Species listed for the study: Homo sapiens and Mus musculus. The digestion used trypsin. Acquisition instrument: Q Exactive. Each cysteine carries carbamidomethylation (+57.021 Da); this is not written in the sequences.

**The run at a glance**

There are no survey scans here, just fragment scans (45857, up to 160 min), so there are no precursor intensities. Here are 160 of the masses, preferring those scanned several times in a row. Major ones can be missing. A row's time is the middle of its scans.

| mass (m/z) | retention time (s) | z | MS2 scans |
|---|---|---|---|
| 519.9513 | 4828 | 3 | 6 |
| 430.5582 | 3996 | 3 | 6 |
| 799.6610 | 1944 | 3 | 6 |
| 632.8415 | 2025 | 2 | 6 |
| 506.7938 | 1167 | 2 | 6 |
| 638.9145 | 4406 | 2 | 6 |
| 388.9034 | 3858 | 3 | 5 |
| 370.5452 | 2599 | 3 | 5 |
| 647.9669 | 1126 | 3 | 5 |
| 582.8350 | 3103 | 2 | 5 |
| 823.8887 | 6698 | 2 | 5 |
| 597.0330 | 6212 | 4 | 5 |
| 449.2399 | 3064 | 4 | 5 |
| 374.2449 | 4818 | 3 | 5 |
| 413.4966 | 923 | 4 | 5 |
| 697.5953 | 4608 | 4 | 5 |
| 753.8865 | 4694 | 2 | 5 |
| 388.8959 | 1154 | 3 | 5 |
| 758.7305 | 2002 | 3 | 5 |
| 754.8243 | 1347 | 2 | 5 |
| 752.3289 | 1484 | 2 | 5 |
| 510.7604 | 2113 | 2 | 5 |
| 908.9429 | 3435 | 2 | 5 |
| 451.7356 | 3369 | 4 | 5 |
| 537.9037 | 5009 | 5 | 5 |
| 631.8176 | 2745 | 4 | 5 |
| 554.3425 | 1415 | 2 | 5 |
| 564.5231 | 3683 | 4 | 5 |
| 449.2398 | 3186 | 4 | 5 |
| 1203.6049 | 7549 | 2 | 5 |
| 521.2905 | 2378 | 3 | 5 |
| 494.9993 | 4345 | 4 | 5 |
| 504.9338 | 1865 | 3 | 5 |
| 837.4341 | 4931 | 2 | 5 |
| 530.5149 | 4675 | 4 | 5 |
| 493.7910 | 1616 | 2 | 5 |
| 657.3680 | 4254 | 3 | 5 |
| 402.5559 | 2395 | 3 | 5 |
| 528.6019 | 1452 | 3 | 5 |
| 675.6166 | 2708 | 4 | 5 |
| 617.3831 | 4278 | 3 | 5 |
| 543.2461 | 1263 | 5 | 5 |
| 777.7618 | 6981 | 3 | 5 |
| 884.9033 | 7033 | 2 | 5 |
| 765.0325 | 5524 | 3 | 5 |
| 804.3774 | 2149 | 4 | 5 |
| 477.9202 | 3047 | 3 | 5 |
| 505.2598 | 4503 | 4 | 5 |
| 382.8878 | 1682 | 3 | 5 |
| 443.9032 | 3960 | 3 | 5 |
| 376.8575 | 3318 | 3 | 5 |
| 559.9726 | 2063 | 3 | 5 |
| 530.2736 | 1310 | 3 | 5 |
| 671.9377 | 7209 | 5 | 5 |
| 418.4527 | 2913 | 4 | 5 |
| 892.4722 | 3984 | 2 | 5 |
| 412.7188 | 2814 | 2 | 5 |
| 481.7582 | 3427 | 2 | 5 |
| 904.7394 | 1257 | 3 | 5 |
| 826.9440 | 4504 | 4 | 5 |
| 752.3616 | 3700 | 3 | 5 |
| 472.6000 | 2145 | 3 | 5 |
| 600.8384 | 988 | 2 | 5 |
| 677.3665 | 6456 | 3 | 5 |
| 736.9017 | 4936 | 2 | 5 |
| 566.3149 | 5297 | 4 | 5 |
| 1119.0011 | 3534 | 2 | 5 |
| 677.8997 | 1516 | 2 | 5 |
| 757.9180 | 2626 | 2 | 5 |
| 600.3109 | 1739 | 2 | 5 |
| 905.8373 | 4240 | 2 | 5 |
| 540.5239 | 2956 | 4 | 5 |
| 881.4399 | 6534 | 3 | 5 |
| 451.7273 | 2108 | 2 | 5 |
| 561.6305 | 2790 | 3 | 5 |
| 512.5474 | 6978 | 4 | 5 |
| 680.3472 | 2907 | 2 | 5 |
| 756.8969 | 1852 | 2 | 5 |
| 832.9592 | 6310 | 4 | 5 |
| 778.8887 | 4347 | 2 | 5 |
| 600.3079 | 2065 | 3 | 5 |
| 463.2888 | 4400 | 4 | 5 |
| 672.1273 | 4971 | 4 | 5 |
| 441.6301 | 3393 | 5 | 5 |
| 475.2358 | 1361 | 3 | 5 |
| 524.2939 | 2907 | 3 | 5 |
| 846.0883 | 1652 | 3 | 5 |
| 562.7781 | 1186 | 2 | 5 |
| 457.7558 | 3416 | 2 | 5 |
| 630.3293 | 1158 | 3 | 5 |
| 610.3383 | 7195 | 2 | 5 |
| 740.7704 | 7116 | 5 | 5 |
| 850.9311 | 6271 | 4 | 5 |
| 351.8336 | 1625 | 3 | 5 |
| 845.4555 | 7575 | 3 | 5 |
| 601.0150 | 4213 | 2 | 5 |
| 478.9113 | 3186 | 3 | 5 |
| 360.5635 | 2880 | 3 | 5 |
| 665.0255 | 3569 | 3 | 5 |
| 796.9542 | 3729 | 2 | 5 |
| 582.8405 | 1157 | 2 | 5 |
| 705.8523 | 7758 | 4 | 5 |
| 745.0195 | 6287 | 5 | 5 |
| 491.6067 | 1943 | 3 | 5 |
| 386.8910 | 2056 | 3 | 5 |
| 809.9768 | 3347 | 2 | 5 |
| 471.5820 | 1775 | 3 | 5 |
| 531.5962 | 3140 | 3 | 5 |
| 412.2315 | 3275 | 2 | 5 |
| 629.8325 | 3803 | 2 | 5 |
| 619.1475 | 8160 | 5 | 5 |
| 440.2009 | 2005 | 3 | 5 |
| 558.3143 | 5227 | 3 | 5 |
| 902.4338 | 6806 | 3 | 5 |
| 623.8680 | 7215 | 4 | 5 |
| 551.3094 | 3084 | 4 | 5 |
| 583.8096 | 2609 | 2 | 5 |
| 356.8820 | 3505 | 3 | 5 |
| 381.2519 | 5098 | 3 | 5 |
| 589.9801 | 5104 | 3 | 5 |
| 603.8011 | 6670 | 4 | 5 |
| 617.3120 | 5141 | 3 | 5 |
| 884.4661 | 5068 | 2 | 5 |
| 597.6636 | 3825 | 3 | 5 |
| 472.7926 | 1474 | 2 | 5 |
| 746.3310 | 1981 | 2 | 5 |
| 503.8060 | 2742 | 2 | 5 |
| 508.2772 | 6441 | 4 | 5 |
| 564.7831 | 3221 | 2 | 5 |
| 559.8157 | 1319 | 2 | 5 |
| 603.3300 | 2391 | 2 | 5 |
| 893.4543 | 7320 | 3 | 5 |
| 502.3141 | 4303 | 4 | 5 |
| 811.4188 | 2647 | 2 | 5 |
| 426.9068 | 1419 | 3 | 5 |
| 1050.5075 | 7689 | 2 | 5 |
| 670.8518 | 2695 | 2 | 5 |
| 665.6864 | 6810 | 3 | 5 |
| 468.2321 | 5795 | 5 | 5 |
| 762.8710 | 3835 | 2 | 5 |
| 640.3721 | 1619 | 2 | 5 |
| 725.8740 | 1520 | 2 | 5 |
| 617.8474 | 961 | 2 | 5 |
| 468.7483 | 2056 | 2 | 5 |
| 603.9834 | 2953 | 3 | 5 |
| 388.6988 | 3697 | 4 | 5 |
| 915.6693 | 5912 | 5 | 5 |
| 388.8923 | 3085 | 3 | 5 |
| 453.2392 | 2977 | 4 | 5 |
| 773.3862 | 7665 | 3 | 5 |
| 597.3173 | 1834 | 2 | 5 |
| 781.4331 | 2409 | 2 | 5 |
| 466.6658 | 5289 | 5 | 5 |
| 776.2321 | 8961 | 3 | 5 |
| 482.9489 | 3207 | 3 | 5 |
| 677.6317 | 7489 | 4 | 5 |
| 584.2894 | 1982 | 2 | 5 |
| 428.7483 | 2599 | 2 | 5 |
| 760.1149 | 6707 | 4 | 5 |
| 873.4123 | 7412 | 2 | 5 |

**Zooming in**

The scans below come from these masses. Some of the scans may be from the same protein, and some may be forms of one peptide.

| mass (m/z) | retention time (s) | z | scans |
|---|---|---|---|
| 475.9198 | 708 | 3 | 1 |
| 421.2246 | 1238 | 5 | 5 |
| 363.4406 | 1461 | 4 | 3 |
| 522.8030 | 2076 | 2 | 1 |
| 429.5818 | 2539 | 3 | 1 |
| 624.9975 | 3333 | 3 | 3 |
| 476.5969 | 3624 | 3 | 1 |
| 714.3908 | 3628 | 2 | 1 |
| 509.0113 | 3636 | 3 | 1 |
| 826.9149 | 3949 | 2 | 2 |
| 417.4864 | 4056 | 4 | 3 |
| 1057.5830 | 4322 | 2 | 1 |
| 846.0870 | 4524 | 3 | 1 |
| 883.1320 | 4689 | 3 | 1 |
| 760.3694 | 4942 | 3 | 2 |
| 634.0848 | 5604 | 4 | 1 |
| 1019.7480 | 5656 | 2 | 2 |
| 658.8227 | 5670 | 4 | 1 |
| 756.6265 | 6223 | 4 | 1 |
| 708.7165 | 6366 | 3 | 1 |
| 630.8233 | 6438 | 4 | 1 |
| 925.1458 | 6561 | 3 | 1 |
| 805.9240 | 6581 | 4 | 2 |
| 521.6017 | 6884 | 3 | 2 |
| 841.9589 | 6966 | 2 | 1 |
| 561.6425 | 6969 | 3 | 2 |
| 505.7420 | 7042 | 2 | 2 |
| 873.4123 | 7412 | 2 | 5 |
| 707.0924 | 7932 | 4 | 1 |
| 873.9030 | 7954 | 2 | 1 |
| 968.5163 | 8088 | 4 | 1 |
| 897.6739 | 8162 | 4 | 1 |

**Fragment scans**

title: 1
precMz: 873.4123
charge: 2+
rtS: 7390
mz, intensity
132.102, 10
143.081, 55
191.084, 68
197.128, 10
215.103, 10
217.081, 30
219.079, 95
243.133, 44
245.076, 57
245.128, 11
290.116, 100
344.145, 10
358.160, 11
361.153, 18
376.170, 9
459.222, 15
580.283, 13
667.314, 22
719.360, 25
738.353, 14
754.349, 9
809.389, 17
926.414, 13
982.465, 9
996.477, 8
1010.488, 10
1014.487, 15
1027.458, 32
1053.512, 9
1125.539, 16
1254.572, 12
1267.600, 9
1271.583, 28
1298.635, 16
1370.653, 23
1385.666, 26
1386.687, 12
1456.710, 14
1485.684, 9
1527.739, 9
Putative peptide: SMAASGNLGHTPFVDEL [0.99]
Source protein: Cytochrome b-c1 complex subunit 2, mitochondrial (UQCRC2, P22695)
Peak labels:
y1 132.102
int. AA 143.081
a2 191.084
int. VD 215.103
int. DE-CO 217.081
b2 219.079
y2-H2O 243.133
int. DE 245.076
int. PF 245.128
b3 290.116
int. VDE 344.145
y3-H2O 358.160
b4 361.153
y3 376.170
int. PFVD 459.222
y6 719.360
b10 926.414
y9-H2O 996.477
y9 1014.487
b11 1027.458
b13 1271.583
y12 1298.635
b14 1370.653
y13 1385.666
y14 1456.710
b15 1485.684
y15 1527.739

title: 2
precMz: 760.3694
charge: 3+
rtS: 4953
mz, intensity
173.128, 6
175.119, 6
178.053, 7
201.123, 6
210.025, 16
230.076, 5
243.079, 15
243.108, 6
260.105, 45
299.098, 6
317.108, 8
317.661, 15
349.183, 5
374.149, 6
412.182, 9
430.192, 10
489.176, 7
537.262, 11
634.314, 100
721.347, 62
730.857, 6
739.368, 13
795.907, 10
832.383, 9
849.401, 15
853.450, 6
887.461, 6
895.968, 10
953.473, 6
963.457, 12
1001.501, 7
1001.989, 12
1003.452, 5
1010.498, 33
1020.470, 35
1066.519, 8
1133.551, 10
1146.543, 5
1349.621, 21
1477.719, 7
Putative peptide: MQNDSILKSELGNQSPSTSSR [0.99]
Source protein: Torsin-1A-interacting protein 1 (TOR1AIP1, Q5JTV8)
Peak labels:
int. SI-CO 173.128
y1 175.119
int. SI 201.123
int. ND 230.076
b2-NH3 243.079
int. QN 243.108
b2 260.105
int. NDS-H2O 299.098
int. NDS 317.108
y6++ 317.661
y3 349.183
b3 374.149
int. NDSI 430.192
b4 489.176
y5 537.262
y6 634.314
y7 721.347
y14-NH3++ 730.857
y14++ 739.368
y15++ 795.907
y8-NH3 832.383
y8 849.401
y17++ 895.968
y18++ 953.473
y19-H2O++ 1001.501
y19-NH3++ 1001.989
y10-NH3 1003.452
y19++ 1010.498
y10 1020.470
y11 1133.551
b10 1146.543
y13 1349.621
y14 1477.719

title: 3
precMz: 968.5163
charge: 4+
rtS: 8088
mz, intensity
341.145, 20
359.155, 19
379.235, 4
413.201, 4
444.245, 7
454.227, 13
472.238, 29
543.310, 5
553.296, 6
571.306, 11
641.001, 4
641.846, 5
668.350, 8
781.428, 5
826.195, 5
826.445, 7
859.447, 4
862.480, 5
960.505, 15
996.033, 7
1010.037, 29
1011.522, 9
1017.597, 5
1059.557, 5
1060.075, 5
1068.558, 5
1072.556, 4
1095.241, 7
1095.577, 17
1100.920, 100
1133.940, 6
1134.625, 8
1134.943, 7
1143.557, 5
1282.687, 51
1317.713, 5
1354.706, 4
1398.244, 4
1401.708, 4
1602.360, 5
Putative peptide: DGSVLVPPALQSYLGTDRITAPTHVPLQYIGPNQPR [0.60]
Source protein: Serine--tRNA ligase, mitochondrial (SARS2, Q9NP81), if the peptide is right
Peak labels:
b4-H2O 341.145
b4 359.155
int. PPAL 379.235
a5 444.245
b5-H2O 454.227
b5 472.238
a6 543.310
b6-H2O 553.296
b6 571.306
y11++ 641.846
y7 781.428
y9 1072.556
y30+++ 1100.920
y31+++ 1133.940
y11 1282.687
b30++ 1602.360

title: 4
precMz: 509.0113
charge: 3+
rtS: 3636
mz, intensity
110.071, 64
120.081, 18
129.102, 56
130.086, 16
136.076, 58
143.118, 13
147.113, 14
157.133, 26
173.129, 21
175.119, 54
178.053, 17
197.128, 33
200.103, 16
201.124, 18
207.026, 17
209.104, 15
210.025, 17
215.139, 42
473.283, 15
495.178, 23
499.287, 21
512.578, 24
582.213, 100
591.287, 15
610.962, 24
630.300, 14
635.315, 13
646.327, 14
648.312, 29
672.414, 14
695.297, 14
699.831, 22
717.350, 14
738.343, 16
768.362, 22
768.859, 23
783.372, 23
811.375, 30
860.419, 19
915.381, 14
Putative peptide: none found

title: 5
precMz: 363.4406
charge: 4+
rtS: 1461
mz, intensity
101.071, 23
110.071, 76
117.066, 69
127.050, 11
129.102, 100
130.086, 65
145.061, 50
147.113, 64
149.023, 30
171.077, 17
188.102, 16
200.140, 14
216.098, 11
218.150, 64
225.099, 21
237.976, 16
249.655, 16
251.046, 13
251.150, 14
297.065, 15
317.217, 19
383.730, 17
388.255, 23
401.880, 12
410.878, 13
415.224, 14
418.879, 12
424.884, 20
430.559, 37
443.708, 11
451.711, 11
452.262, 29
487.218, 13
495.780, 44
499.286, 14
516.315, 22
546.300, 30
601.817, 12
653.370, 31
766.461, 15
Putative peptide: GSNTTSHLHQAVAK [0.99]
Source protein: Cytochrome b-c1 complex subunit 2, mitochondrial (UQCRC2, P22695)
Peak labels:
immonium Q 101.071
immonium H 110.071
a2 117.066
b2-H2O 127.050
y1-H2O 129.102
y1-NH3 130.086
b2 145.061
y1 147.113
int. NT-CO 188.102
y2-H2O 200.140
int. NT 216.098
y2 218.150
int. SH 225.099
int. HL 251.150
y3 317.217
y7++ 383.730
y4 388.255
y8++ 452.262
y9++ 495.780
y5-NH3 499.286
y5 516.315
y10++ 546.300
y6 653.370
y7 766.461

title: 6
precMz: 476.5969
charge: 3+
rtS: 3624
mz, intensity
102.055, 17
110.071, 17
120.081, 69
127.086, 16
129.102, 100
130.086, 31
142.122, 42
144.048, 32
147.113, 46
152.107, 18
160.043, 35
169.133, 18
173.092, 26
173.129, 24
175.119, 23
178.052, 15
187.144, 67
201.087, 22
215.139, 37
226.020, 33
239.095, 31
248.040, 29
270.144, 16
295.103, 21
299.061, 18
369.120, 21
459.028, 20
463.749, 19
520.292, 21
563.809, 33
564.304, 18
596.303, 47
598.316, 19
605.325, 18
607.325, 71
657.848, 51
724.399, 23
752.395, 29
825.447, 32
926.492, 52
Putative peptide: LTSSLTTKGASSFK [0.99]
Source protein: Cytochrome b-c1 complex subunit 2, mitochondrial (UQCRC2, P22695)
Peak labels:
immonium F 120.081
y1-H2O 129.102
y1-NH3 130.086
y1 147.113
a2 187.144
b2 215.139
y5++ 270.144
y9++ 463.749
y10++ 520.292
y11++ 563.809
y6 596.303
y12-H2O++ 598.316
y12++ 607.325
y13++ 657.848
y7 724.399
y8 825.447
y9 926.492

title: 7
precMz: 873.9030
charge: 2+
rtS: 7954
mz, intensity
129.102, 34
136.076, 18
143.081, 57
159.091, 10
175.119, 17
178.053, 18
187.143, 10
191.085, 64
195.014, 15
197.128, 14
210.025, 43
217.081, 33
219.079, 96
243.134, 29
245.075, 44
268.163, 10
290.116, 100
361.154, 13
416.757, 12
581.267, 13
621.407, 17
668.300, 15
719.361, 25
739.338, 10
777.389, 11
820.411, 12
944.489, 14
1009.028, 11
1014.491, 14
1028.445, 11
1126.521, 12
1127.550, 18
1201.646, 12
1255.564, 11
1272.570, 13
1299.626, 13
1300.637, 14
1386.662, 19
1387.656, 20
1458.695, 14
Compared with scan 1, this peptide measures about 0.98 Da heavier. The peaks in common include scan 1's b2, b3, b4, y6 and y9. Shifted by that mass: scan 1's b11 to 1028.445, b13 to 1272.570, y12 to 1299.626, y13 to 1386.662.
Putative peptide: SMAASGN[+0.9840]LGHTPFVDEL [0.95]
Source protein: Cytochrome b-c1 complex subunit 2, mitochondrial (UQCRC2, P22695)
Peak labels:
int. AA 143.081
a2 191.085
int. DE-CO 217.081
b2 219.079
y2-H2O 243.134
int. DE 245.075
b3 290.116
b4 361.154
y6 719.361
y7 820.411
y9 1014.491
b11 1028.445
b13 1272.570
y12 1299.626
y12 M+1 1300.637
y13 1386.662
y13 M+1 1387.656

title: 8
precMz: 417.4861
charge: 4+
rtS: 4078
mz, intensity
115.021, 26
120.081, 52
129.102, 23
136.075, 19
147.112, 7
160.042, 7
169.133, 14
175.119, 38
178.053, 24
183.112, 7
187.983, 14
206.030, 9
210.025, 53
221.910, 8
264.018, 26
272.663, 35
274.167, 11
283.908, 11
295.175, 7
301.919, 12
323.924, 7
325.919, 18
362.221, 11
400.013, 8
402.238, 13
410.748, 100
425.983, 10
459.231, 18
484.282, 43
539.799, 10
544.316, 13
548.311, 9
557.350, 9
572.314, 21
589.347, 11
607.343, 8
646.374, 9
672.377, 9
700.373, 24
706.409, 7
Putative peptide: SSRAGLQFPVGRVHR [0.90]
Source protein: Histone H2A type 1-B/E (H2AC4, P04908) (or a close relative)
Peak labels:
immonium F 120.081
y1 175.119
y7+++ 274.167
y6++ 362.221
y7-NH3++ 402.238
y7++ 410.748
b5 459.231
y8++ 484.282
y9-NH3++ 539.799
a6 544.316
y9++ 548.311
b6 572.314
y5-NH3 607.343
int. PVGRVH 646.374
a7 672.377
b7 700.373
y6-NH3 706.409

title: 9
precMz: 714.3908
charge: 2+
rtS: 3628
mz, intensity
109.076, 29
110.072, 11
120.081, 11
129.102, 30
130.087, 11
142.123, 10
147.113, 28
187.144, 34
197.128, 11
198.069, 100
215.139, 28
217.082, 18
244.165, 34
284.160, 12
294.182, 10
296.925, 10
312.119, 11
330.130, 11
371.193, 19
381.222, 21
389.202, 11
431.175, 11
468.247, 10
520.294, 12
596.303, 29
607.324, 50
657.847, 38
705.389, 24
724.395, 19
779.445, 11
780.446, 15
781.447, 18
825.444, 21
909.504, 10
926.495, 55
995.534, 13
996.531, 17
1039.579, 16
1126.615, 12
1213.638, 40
Same neutral mass as scan 6, in a different charge state and at about the same time. Recurring here: scan 6's y1, y6, y7, y8, y9, y10++, y12++ and y13++.
Putative peptide: LTSSLTTKGASSFK [0.99]
Source protein: Cytochrome b-c1 complex subunit 2, mitochondrial (UQCRC2, P22695)
Peak labels:
immonium F 120.081
y1-H2O 129.102
y1-NH3 130.087
y1 147.113
a2 187.144
b2-H2O 197.128
b2 215.139
b3-H2O 284.160
y2 294.182
b4-H2O 371.193
b4 389.202
y4 468.247
y10++ 520.294
y6 596.303
y12++ 607.324
y13++ 657.847
parent-H2O++ 705.389
y7 724.395
y8 825.444
y9 926.495
y10 1039.579
y11 1126.615
y12 1213.638

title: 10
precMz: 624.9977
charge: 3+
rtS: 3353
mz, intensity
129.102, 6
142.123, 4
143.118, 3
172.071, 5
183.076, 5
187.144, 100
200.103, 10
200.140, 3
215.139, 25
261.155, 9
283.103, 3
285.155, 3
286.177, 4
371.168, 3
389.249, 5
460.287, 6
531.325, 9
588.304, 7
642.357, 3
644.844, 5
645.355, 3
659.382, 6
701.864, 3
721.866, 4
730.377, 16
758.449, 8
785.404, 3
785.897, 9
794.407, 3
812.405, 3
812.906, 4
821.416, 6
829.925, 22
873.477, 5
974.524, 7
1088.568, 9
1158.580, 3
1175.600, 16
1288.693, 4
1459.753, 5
Putative peptide: TIAQGNLSNTDVQAAKNK [0.99]
Source protein: Cytochrome b-c1 complex subunit 2, mitochondrial (UQCRC2, P22695)
Peak labels:
y1-H2O 129.102
int. GN 172.071
a2 187.144
int. AQ 200.103
int. AK 200.140
b2 215.139
y2 261.155
int. GNL 285.155
b3 286.177
int. AQGN 371.168
y3 389.249
y4 460.287
y5 531.325
y11++ 588.304
y6-NH3 642.357
y12++ 644.844
y6 659.382
y13++ 701.864
y14-NH3++ 721.866
y14++ 730.377
y7 758.449
y15-NH3++ 785.897
y15++ 794.407
y16-NH3++ 821.416
y16++ 829.925
y8 873.477
y9 974.524
y10 1088.568
y11-NH3 1158.580
y11 1175.600
y12 1288.693
y14 1459.753

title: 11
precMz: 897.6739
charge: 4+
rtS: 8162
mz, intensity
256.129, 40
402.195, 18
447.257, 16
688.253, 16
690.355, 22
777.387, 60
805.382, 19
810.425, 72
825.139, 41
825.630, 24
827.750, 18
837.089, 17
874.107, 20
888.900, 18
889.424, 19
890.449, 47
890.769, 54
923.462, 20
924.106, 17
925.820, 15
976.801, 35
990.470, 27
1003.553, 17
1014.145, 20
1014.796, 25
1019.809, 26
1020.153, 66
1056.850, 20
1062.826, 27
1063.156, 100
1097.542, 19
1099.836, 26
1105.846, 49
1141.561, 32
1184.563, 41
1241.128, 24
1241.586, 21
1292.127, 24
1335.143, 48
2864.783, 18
Putative peptide: SSVQEECVSTISSSKDEDPLAATREFIEMWR [0.90]
Source protein: tRNA methyltransferase 10 homolog C (TRMT10C, Q7L0Y3)
Peak labels:
b3-H2O 256.129
b4 402.195
b15++ 805.382
y13++ 810.425
y21+++ 827.750
y23+++ 890.449
y24+++ 923.462
y25+++ 976.801
y26+++ 1019.809
y27+++ 1062.826
y27+++ M+1 1063.156
y18++ 1097.542
y20++ 1184.563
y21++ 1241.128
y23++ 1335.143

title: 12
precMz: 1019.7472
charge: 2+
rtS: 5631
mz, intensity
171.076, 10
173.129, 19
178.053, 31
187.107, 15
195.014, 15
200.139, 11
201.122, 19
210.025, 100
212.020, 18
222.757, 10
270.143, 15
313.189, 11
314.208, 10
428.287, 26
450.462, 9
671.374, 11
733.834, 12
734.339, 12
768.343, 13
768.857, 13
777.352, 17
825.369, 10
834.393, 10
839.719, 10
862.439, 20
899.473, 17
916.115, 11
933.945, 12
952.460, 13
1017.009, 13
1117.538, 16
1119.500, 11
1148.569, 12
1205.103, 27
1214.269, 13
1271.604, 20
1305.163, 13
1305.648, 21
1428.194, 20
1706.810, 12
Putative peptide: no reliable match

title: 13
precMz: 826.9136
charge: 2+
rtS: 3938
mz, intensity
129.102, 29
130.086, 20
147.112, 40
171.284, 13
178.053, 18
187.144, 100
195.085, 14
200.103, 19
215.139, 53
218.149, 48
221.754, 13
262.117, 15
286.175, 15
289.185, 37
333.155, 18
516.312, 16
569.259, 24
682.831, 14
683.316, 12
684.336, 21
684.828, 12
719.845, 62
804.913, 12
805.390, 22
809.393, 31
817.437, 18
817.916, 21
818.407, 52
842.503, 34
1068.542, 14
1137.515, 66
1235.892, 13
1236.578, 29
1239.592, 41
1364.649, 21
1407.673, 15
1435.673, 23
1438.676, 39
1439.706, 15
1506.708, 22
Against scan 10, this peptide measures about 220.16 Da lighter. The peaks in common include scan 10's b2 and b3. Shifted by that mass, divided by the ion's charge: scan 10's y14 to 1239.592 (y12 here), y16++ to 719.845 (y14++ here).
Putative peptide: TIAQGNLSNTDVQAAK, carrying a sodium ion in place of a proton (+21.982 Da) at an undetermined site [0.90]
Source protein: Cytochrome b-c1 complex subunit 2, mitochondrial (UQCRC2, P22695)
Peak labels:
y1-H2O 129.102
y1-NH3 130.086
y1 147.112
a2 187.144
int. AQ 200.103
b2 215.139
y2 218.149
b3 286.175
y3 289.185
y5 516.312
y14++ 719.845
parent-H2O++ 817.916
parent-NH3++ 818.407
b11 1137.515
b12 1236.578
y12 1239.592
b13 1364.649
a14 1407.673
b14 1435.673
y14 1438.676
b15 1506.708

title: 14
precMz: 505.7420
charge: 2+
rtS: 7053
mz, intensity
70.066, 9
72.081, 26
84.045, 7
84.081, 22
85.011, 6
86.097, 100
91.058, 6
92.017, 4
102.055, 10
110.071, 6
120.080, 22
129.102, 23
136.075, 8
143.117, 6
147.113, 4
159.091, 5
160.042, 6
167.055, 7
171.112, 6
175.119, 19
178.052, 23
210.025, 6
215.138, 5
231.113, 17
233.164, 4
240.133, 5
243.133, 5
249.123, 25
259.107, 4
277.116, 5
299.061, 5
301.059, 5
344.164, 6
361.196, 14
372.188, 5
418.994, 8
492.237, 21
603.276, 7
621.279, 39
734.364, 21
Putative peptide: EFIEMWR [0.99]
Source protein: tRNA methyltransferase 10 homolog C (TRMT10C, Q7L0Y3)
Peak labels:
immonium E-H2O 84.045
immonium L/I 86.097
a1 102.055
immonium F 120.080
immonium W 159.091
y1 175.119
int. IE-CO 215.138
int. IE 243.133
a2 249.123
b2-H2O 259.107
b2 277.116
y2 361.196
b3-H2O 372.188
y3 492.237
y4 621.279
y5 734.364

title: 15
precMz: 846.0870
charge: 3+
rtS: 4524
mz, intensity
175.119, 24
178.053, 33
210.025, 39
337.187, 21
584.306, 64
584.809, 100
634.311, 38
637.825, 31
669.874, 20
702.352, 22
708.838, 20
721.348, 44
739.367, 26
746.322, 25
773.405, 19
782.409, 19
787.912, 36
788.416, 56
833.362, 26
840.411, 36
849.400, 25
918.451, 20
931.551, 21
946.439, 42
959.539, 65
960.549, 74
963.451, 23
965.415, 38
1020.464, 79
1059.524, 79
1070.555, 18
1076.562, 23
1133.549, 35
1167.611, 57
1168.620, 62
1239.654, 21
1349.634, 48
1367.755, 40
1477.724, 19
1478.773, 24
Relative to scan 2, the neutral mass is about 257.15 Da heavier. The peaks in common include scan 2's y6, y7, y8, y10, y11, y13, y14 and y14++. Moved by the same mass: scan 2's b4 to 746.322 (b6 here).
Putative peptide: TRMQNDSILKSELGNQSPSTSSR [0.99]
Source protein: Torsin-1A-interacting protein 1 (TOR1AIP1, Q5JTV8)
Peak labels:
y1 175.119
y6 634.311
b11++ 637.825
b12++ 702.352
y7 721.348
y14++ 739.367
b6 746.322
b7 833.362
parent-NH3+++ 840.411
y8 849.400
a8 918.451
b8 946.439
y9 963.451
y10 1020.464
b9 1059.524
y11 1133.549
y13 1349.634
y14 1477.724

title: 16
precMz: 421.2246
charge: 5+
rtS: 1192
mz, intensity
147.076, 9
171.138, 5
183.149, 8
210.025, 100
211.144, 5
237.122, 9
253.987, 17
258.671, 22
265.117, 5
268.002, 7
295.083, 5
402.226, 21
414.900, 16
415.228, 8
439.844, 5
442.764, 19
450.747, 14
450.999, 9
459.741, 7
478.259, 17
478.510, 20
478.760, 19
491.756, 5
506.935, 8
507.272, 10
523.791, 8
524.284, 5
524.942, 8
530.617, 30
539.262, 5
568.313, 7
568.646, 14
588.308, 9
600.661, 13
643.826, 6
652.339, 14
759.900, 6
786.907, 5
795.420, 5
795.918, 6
Putative peptide: none found

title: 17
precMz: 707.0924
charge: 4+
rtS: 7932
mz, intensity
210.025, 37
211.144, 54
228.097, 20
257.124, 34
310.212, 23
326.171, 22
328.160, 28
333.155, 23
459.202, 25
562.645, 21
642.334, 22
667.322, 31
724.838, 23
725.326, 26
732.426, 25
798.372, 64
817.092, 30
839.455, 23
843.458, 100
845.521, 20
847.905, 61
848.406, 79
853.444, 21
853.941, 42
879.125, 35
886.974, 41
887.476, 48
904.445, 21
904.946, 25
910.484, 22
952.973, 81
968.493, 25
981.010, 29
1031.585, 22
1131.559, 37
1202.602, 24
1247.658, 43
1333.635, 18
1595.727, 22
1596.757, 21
Putative peptide: GAQAMQFGQPLVFDMAYENYMKRK at M+2 [0.98]
Source protein: tRNA methyltransferase 10 homolog C (TRMT10C, Q7L0Y3)
Peak labels:
b3 257.124
int. PLV 310.212
b4 328.160
int. QFG 333.155
b5 459.202
y10++ 667.322
y11++ 724.838
y12++ 798.372
y6 839.455
y13++ 847.905
y13++ M+1 848.406
y14++ 904.445
y14++ M+1 904.946
y15++ 952.973
y7 968.493
y8 1131.559
y9 1202.602
y10 1333.635
y12 1595.727

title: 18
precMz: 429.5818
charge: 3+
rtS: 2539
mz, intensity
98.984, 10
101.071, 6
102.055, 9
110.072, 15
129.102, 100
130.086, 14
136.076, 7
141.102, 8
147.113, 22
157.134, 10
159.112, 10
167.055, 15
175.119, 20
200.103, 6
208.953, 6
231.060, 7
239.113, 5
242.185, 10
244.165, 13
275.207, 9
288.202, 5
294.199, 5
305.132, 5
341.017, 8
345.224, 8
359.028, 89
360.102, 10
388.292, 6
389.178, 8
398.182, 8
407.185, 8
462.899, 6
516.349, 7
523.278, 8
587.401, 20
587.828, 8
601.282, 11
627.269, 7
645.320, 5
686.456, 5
Putative peptide: LKDDEVAQLKK [0.99]
Source protein: L-lactate dehydrogenase B chain (LDHB, P07195)
Peak labels:
immonium Q 101.071
immonium E 102.055
y1-H2O 129.102
y1-NH3 130.086
y1 147.113
b2 242.185
y2 275.207
y5++ 294.199
y3 388.292
y4 516.349
y9++ 523.278
b5 601.282
y6 686.456

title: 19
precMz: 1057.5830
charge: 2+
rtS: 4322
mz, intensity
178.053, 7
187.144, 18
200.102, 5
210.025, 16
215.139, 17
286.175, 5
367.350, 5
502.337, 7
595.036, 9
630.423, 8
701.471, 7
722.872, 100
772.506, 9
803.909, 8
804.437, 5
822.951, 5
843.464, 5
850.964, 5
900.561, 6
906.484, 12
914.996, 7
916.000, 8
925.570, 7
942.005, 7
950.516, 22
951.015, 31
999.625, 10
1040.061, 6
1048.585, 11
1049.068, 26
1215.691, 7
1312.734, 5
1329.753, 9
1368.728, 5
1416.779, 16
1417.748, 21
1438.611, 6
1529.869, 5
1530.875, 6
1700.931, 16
Compared with scan 10, the neutral mass is about 241.18 Da heavier. Recurring here: that scan's b2 and b3. Shifted by that mass: scan 10's y2 to 502.337 (y4 here), y3 to 630.423 (y5 here), y4 to 701.471 (y6 here), y5 to 772.506 (y7 here), y6 to 900.561 (y8 here).
Putative peptide: TIAQGNLSNTDVQAAKNKLK [0.99]
Source protein: Cytochrome b-c1 complex subunit 2, mitochondrial (UQCRC2, P22695)
Peak labels:
a2 187.144
int. AQ 200.102
b2 215.139
b3 286.175
y4 502.337
y5 630.423
y6 701.471
y7 772.506
y16++ 850.964
y8 900.561
y17-NH3++ 906.484
y17++ 914.996
y18-NH3++ 942.005
y18++ 950.516
y18++ M+1 951.015
y9 999.625
parent-H2O++ 1048.585
parent-NH3++ 1049.068
y11 1215.691
y12-NH3 1312.734
y12 1329.753
y13 1416.779
y14 1529.869
y14 M+1 1530.875
y16 1700.931

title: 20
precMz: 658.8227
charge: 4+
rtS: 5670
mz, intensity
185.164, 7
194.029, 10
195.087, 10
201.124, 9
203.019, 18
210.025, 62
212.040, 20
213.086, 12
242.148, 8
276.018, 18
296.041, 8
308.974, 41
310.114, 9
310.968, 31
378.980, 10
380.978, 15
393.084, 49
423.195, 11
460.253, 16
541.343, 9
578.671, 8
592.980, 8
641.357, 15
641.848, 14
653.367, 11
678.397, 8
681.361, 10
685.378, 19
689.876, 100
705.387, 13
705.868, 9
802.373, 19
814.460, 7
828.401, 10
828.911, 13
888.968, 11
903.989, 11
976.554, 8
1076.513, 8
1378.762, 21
Putative peptide: GHDLMSNTPDSVPPEELKPYHIR [0.90]
Source protein: Aspartate--tRNA ligase, mitochondrial (DARS2, Q6PI48)
Peak labels:
b2 195.087
b3 310.114
b4 423.195
y11+++ 460.253
y15+++ 592.980
y10++ 641.357
y11-NH3++ 681.361
y5 685.378
y11++ 689.876
y15++ 888.968

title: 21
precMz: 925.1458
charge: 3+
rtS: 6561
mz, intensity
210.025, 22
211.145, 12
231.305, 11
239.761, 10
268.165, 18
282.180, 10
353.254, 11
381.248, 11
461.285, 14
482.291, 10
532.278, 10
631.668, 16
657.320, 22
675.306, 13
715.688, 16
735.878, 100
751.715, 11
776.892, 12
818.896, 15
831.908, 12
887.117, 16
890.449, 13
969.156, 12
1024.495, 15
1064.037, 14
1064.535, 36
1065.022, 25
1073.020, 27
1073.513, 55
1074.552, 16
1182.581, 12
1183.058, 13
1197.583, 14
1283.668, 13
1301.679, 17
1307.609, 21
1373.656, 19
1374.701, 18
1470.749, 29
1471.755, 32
Putative peptide: IPAVTYPKNESTPPSEELELDKWK at M+2 [0.90]
Source protein: tRNA methyltransferase 10 homolog C (TRMT10C, Q7L0Y3)
Peak labels:
b2 211.145
int. PAV 268.165
b3 282.180
a4 353.254
b4 381.248
y3 461.285
b5 482.291
int. PAVTY 532.278
int. PKNEST 657.320
y12++ 735.878
y18++ 1064.037
y18++ M+1 1064.535
b12-H2O 1283.668
b12 1301.679
y12 1470.749
y12 M+1 1471.755

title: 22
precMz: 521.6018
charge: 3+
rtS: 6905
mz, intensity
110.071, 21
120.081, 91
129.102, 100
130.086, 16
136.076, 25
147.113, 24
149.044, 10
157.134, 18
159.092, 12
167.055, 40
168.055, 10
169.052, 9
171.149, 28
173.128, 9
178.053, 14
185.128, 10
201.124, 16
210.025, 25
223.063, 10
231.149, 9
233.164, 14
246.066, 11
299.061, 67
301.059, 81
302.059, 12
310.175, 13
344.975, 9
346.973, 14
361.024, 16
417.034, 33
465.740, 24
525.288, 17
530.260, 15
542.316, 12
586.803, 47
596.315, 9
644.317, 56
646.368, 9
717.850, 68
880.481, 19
Putative peptide: KFDIEAWMPGRGR [0.99]
Source protein: Serine--tRNA ligase, mitochondrial (SARS2, Q9NP81)
Peak labels:
immonium F 120.081
immonium W 159.092
y8++ 465.740
y5-NH3 525.288
y9++ 530.260
y5 542.316
y10++ 586.803
y11++ 644.317
y12++ 717.850

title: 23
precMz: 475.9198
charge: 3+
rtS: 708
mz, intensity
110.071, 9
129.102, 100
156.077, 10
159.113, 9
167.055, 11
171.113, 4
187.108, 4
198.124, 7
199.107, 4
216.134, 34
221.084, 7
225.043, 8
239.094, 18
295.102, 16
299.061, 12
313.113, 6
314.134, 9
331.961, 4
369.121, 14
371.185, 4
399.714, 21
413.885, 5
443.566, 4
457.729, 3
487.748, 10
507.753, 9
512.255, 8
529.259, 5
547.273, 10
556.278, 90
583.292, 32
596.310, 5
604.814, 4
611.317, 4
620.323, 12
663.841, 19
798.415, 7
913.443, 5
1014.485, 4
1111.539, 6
Putative peptide: VSKPTDSKAERAH [0.99]
Source protein: Aspartate--tRNA ligase, mitochondrial (DARS2, Q6PI48)
Peak labels:
immonium H 110.071
y1 156.077
a2 159.113
int. PT-CO 171.113
b2 187.108
int. SK-H2O 198.124
int. PT 199.107
int. SK 216.134
int. PTD 314.134
y10+++ 371.185
y7++ 399.714
y11+++ 413.885
y9++ 507.753
y4 512.255
int. PTDSK 529.259
y10-H2O++ 547.273
y10++ 556.278
y5 583.292
y11-H2O++ 611.317
y11++ 620.323
y12++ 663.841
y7 798.415
y8 913.443
y9 1014.485
y10 1111.539

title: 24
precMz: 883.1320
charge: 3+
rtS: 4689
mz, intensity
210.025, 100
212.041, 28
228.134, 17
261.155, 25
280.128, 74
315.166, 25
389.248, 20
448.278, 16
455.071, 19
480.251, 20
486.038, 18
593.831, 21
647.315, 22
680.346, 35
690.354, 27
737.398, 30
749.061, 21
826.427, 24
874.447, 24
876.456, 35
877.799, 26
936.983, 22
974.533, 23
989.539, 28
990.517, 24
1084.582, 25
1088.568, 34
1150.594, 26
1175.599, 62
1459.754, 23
Relative to scan 10, this peptide measures about 774.40 Da heavier. The peaks in common include that scan's y2, y3, y9, y10, y11 and y14. Shifted by that mass: that scan's b2 to 989.539 (b9 here).
Putative peptide: AAYNQVKTIAQGNLSNTDVQAAKNK [0.90]
Source protein: Cytochrome b-c1 complex subunit 2, mitochondrial (UQCRC2, P22695)
Peak labels:
y2 261.155
int. NLS 315.166
y3 389.248
b6 647.315
b13++ 680.346
b8 876.456
y18++ 936.983
y9 974.533
b9 989.539
y10 1088.568
y11 1175.599
y14 1459.754

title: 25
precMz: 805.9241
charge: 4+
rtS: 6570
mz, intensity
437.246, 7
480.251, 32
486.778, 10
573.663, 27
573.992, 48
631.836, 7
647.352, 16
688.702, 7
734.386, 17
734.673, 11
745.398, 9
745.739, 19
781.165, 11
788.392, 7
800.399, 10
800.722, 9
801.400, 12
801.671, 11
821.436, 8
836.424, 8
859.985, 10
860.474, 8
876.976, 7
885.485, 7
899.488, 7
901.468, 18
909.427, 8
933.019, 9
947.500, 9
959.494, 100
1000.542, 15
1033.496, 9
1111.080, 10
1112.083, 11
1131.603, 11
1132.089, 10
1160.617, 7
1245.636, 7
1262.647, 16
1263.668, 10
Putative peptide: TPGGAKEFLVPSREPGKFYSLPQSPQQFK [0.60]
Source protein: Aspartate--tRNA ligase, mitochondrial (DARS2, Q6PI48), if the peptide is right
Peak labels:
y8++ 480.251
y5 647.352
y6 734.386
b8 788.392
parent-NH3++++ 801.671
b9 901.468
y8 959.494
b10 1000.542
y19++ 1111.080
b21++ 1131.603
y20++ 1160.617

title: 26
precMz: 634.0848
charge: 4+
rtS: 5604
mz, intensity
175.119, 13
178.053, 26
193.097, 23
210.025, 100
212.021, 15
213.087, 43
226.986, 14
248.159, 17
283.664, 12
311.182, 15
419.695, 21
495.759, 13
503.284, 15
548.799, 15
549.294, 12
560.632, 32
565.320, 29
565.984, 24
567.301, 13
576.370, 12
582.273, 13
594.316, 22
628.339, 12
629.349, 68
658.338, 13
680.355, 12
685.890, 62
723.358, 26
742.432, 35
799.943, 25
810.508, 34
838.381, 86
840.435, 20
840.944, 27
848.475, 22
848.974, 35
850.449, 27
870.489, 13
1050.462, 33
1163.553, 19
Putative peptide: GPRPWEDPDLLQGRNPESLKTK [0.99]
Source protein: Cytochrome c oxidase assembly protein COX16 homolog, mitochondrial (COX16, Q9P0S2)
Peak labels:
int. DP 213.087
y2 248.159
b3 311.182
b7++ 419.695
y10++ 565.320
y15+++ 565.984
y5 576.370
b10++ 582.273
b5 594.316
y11++ 629.349
y12++ 685.890
b6 723.358
y13++ 742.432
y14++ 799.943
b7 838.381
y15++ 848.475
y15++ M+1 848.974
b9 1050.462
b10 1163.553

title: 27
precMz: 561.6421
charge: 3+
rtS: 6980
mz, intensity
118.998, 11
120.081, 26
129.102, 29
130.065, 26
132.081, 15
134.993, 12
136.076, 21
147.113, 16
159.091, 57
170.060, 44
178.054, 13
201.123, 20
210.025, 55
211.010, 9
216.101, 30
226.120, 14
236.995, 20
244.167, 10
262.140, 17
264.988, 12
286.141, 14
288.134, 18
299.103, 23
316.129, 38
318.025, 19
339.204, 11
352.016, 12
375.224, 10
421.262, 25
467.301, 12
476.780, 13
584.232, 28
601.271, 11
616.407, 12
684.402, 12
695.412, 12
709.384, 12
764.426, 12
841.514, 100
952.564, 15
Putative peptide: WEVADLQPQLKIDK [0.99]
Source protein: Cytochrome b-c1 complex subunit 2, mitochondrial (UQCRC2, P22695)
Peak labels:
y1-H2O 129.102
y1 147.113
immonium W 159.091
y2 262.140
int. VAD 286.141
a2 288.134
b2 316.129
int. LQP 339.204
y3 375.224
y7++ 421.262
int. PQLK 467.301
y8-NH3++ 476.780
b5 601.271
y5 616.407
y12++ 684.402
int. PQLKID 695.412
y7 841.514
y8-NH3 952.564

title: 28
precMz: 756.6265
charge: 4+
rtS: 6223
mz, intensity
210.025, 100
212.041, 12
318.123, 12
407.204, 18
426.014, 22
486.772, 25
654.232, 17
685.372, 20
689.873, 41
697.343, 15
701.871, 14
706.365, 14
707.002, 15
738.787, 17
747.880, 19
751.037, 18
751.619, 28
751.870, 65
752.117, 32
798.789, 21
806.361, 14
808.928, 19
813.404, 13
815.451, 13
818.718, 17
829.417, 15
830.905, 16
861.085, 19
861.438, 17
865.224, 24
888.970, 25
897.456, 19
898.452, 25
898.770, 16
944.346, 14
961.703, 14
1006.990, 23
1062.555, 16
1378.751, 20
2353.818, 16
Putative peptide: SFRGHDLMSNTPDSVPPEELKPYHIR at M+1 [0.60]
Source protein: Aspartate--tRNA ligase, mitochondrial (DARS2, Q6PI48), if the peptide is right
Peak labels:
b7++ 407.204
y5 685.372
y11++ 689.873
parent-H2O++++ 751.870
parent-NH3++++ 752.117
b7 813.404
y15++ 888.970
y11 1378.751

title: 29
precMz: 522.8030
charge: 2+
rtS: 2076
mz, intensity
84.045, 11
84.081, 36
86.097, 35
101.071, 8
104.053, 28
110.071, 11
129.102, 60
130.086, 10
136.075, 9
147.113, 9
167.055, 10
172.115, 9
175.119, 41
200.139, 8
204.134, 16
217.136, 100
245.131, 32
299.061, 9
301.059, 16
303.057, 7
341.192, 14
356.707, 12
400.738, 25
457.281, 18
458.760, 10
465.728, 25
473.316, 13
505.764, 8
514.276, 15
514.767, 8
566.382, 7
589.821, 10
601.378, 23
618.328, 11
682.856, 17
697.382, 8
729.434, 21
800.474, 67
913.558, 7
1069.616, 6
Putative peptide: MLAQQAVKR [0.99]
Source protein: Dolichyl-diphosphooligosaccharide--protein glycosyltransferase subunit 2 (RPN2, P04844)
Peak labels:
immonium Q-NH3 84.045
immonium K-NH3 84.081
immonium L/I 86.097
immonium Q 101.071
immonium M 104.053
y1 175.119
a2 217.136
b2 245.131
y6-NH3++ 356.707
y7++ 400.738
y8++ 457.281
y4 473.316
y5 601.378
y6 729.434
y7 800.474
y8 913.558

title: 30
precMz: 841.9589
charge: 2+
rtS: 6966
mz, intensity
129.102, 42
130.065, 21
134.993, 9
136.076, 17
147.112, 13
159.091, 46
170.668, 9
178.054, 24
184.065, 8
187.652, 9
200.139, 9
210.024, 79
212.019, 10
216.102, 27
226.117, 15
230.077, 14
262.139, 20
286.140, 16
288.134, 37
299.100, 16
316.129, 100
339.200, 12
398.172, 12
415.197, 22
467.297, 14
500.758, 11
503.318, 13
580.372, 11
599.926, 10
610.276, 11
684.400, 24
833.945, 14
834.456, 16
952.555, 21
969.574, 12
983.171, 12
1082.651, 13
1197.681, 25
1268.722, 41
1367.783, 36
Same neutral mass as scan 27, in a different charge state and at about the same time. Recurring here: that scan's b2, y1, y2 and y12++.
Putative peptide: WEVADLQPQLKIDK [0.99]
Source protein: Cytochrome b-c1 complex subunit 2, mitochondrial (UQCRC2, P22695)
Peak labels:
y1-H2O 129.102
y1 147.112
immonium W 159.091
int. QP 226.117
y2 262.139
int. VAD 286.140
a2 288.134
b2 316.129
int. LQP 339.200
b3 415.197
int. PQLK 467.297
y4 503.318
y12++ 684.400
y8-NH3 952.555
y8 969.574
y9 1082.651
y10 1197.681
y11 1268.722
y12 1367.783

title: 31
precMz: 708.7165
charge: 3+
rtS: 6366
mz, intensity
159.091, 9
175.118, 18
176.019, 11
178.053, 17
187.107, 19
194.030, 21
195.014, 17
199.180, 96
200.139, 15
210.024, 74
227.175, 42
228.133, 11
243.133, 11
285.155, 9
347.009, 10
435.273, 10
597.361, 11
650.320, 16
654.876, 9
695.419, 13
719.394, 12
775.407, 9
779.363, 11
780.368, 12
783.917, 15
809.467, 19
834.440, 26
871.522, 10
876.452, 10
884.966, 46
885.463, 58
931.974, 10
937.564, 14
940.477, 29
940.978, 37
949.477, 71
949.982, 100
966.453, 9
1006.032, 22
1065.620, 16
Putative peptide: LLETTEEDKQKNFLFLR [0.99]
Source protein: tRNA methyltransferase 10 homolog C (TRMT10C, Q7L0Y3)
Peak labels:
y1 175.118
a2 199.180
b2 227.175
int. LE 243.133
y3 435.273
y9++ 597.361
y10++ 654.876
y5 695.419
y11++ 719.394
y12-NH3++ 775.407
y12++ 783.917
y6 809.467
y13++ 834.440
y14-NH3++ 876.452
y14++ 884.966
y14++ M+1 885.463
y7 937.564
y15-H2O++ 940.477
y15-NH3++ 940.978
y15++ 949.477
y15++ M+1 949.982
y16++ 1006.032
y8 1065.620

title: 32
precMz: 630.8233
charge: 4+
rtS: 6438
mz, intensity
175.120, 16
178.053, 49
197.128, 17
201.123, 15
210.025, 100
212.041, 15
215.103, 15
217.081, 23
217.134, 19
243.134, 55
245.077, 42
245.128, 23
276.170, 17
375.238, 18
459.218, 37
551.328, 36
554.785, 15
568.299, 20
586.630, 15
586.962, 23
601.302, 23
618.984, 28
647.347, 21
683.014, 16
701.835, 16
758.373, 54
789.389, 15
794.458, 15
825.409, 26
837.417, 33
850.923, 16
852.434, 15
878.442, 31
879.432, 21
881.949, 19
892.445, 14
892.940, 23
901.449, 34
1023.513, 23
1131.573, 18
Putative peptide: KFVSGQKSMAASGNLGHTPFVDEL [0.90]
Source protein: Cytochrome b-c1 complex subunit 2, mitochondrial (UQCRC2, P22695)
Peak labels:
y2-H2O 243.134
b2 276.170
b3 375.238
int. PFVD 459.218
b11++ 568.299
b18+++ 601.302
b6 647.347
b17++ 850.923
b18-H2O++ 892.445
b18-NH3++ 892.940
b18++ 901.449
b20++ 1023.513

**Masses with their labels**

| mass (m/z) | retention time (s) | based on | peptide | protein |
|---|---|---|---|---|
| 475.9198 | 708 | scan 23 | VSKPTDSKAERAH | DARS2 |
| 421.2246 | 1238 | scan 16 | unassigned | - |
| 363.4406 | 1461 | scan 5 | GSNTTSHLHQAVAK | UQCRC2 |
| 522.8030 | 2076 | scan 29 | MLAQQAVKR | RPN2 |
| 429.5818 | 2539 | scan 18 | LKDDEVAQLKK | LDHB |
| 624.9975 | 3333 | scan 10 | TIAQGNLSNTDVQAAKNK | UQCRC2 |
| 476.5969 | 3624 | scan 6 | LTSSLTTKGASSFK | UQCRC2 |
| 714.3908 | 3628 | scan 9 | LTSSLTTKGASSFK | UQCRC2 |
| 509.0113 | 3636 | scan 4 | unassigned | - |
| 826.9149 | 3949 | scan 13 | TIAQGNLSNTDVQAAK plus a sodium ion in place of a proton (+21.982 Da), site not determined | UQCRC2 |
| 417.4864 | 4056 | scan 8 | SSRAGLQFPVGRVHR | H2AC4 (or a close relative) |
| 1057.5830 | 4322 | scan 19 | TIAQGNLSNTDVQAAKNKLK | UQCRC2 |
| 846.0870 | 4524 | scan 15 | TRMQNDSILKSELGNQSPSTSSR | TOR1AIP1 |
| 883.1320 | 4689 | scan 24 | AAYNQVKTIAQGNLSNTDVQAAKNK | UQCRC2 |
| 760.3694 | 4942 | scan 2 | MQNDSILKSELGNQSPSTSSR | TOR1AIP1 |
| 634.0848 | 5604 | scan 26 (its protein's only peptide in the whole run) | GPRPWEDPDLLQGRNPESLKTK | COX16 (rests on one peptide) |
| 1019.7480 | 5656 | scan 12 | unassigned | - |
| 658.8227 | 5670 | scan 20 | GHDLMSNTPDSVPPEELKPYHIR | DARS2 |
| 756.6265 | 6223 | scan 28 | SFRGHDLMSNTPDSVPPEELKPYHIR at M+1 (uncertain) | DARS2, if the peptide is right |
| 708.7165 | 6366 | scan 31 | LLETTEEDKQKNFLFLR | TRMT10C |
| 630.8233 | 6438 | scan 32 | KFVSGQKSMAASGNLGHTPFVDEL | UQCRC2 |
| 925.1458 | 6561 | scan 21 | IPAVTYPKNESTPPSEELELDKWK at M+2 | TRMT10C |
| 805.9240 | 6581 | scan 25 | TPGGAKEFLVPSREPGKFYSLPQSPQQFK (uncertain) | DARS2, if the peptide is right |
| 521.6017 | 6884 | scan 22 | KFDIEAWMPGRGR | SARS2 |
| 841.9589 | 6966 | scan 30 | WEVADLQPQLKIDK | UQCRC2 |
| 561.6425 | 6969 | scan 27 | WEVADLQPQLKIDK | UQCRC2 |
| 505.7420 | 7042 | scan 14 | EFIEMWR | TRMT10C |
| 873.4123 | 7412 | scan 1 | SMAASGNLGHTPFVDEL | UQCRC2 |
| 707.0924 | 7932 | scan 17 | GAQAMQFGQPLVFDMAYENYMKRK at M+2 | TRMT10C |
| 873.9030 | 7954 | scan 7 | SMAASGN[+0.9840]LGHTPFVDEL | UQCRC2 |
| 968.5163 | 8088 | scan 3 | DGSVLVPPALQSYLGTDRITAPTHVPLQYIGPNQPR (uncertain) | SARS2, if the peptide is right |
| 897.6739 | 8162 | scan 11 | SSVQEECVSTISSSKDEDPLAATREFIEMWR | TRMT10C |

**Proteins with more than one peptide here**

- Scans 1, 5, 6, 7, 9, 10, 13, 19, 24, 27, 30 and 32: 9 peptides of Cytochrome b-c1 complex subunit 2, mitochondrial (UQCRC2, P22695). These scans cover residues 85-98, 149-162, 302-315, 353-379 and 430-453 of its 453 residues.
- Scans 2 and 15: 2 peptides of Torsin-1A-interacting protein 1 (TOR1AIP1, Q5JTV8). These scans cover residues 299-321 of its 583 residues.
- Scans 11, 14, 17, 21 and 31: 5 peptides of tRNA methyltransferase 10 homolog C (TRMT10C, Q7L0Y3). These scans cover residues 44-67, 72-102, 165-181 and 195-218 of its 403 residues.
- Scans 20 and 23: 2 peptides of Aspartate--tRNA ligase, mitochondrial (DARS2, Q6PI48). These scans cover residues 610-645 of its 645 residues. Scans 25 and 28 may belong here too.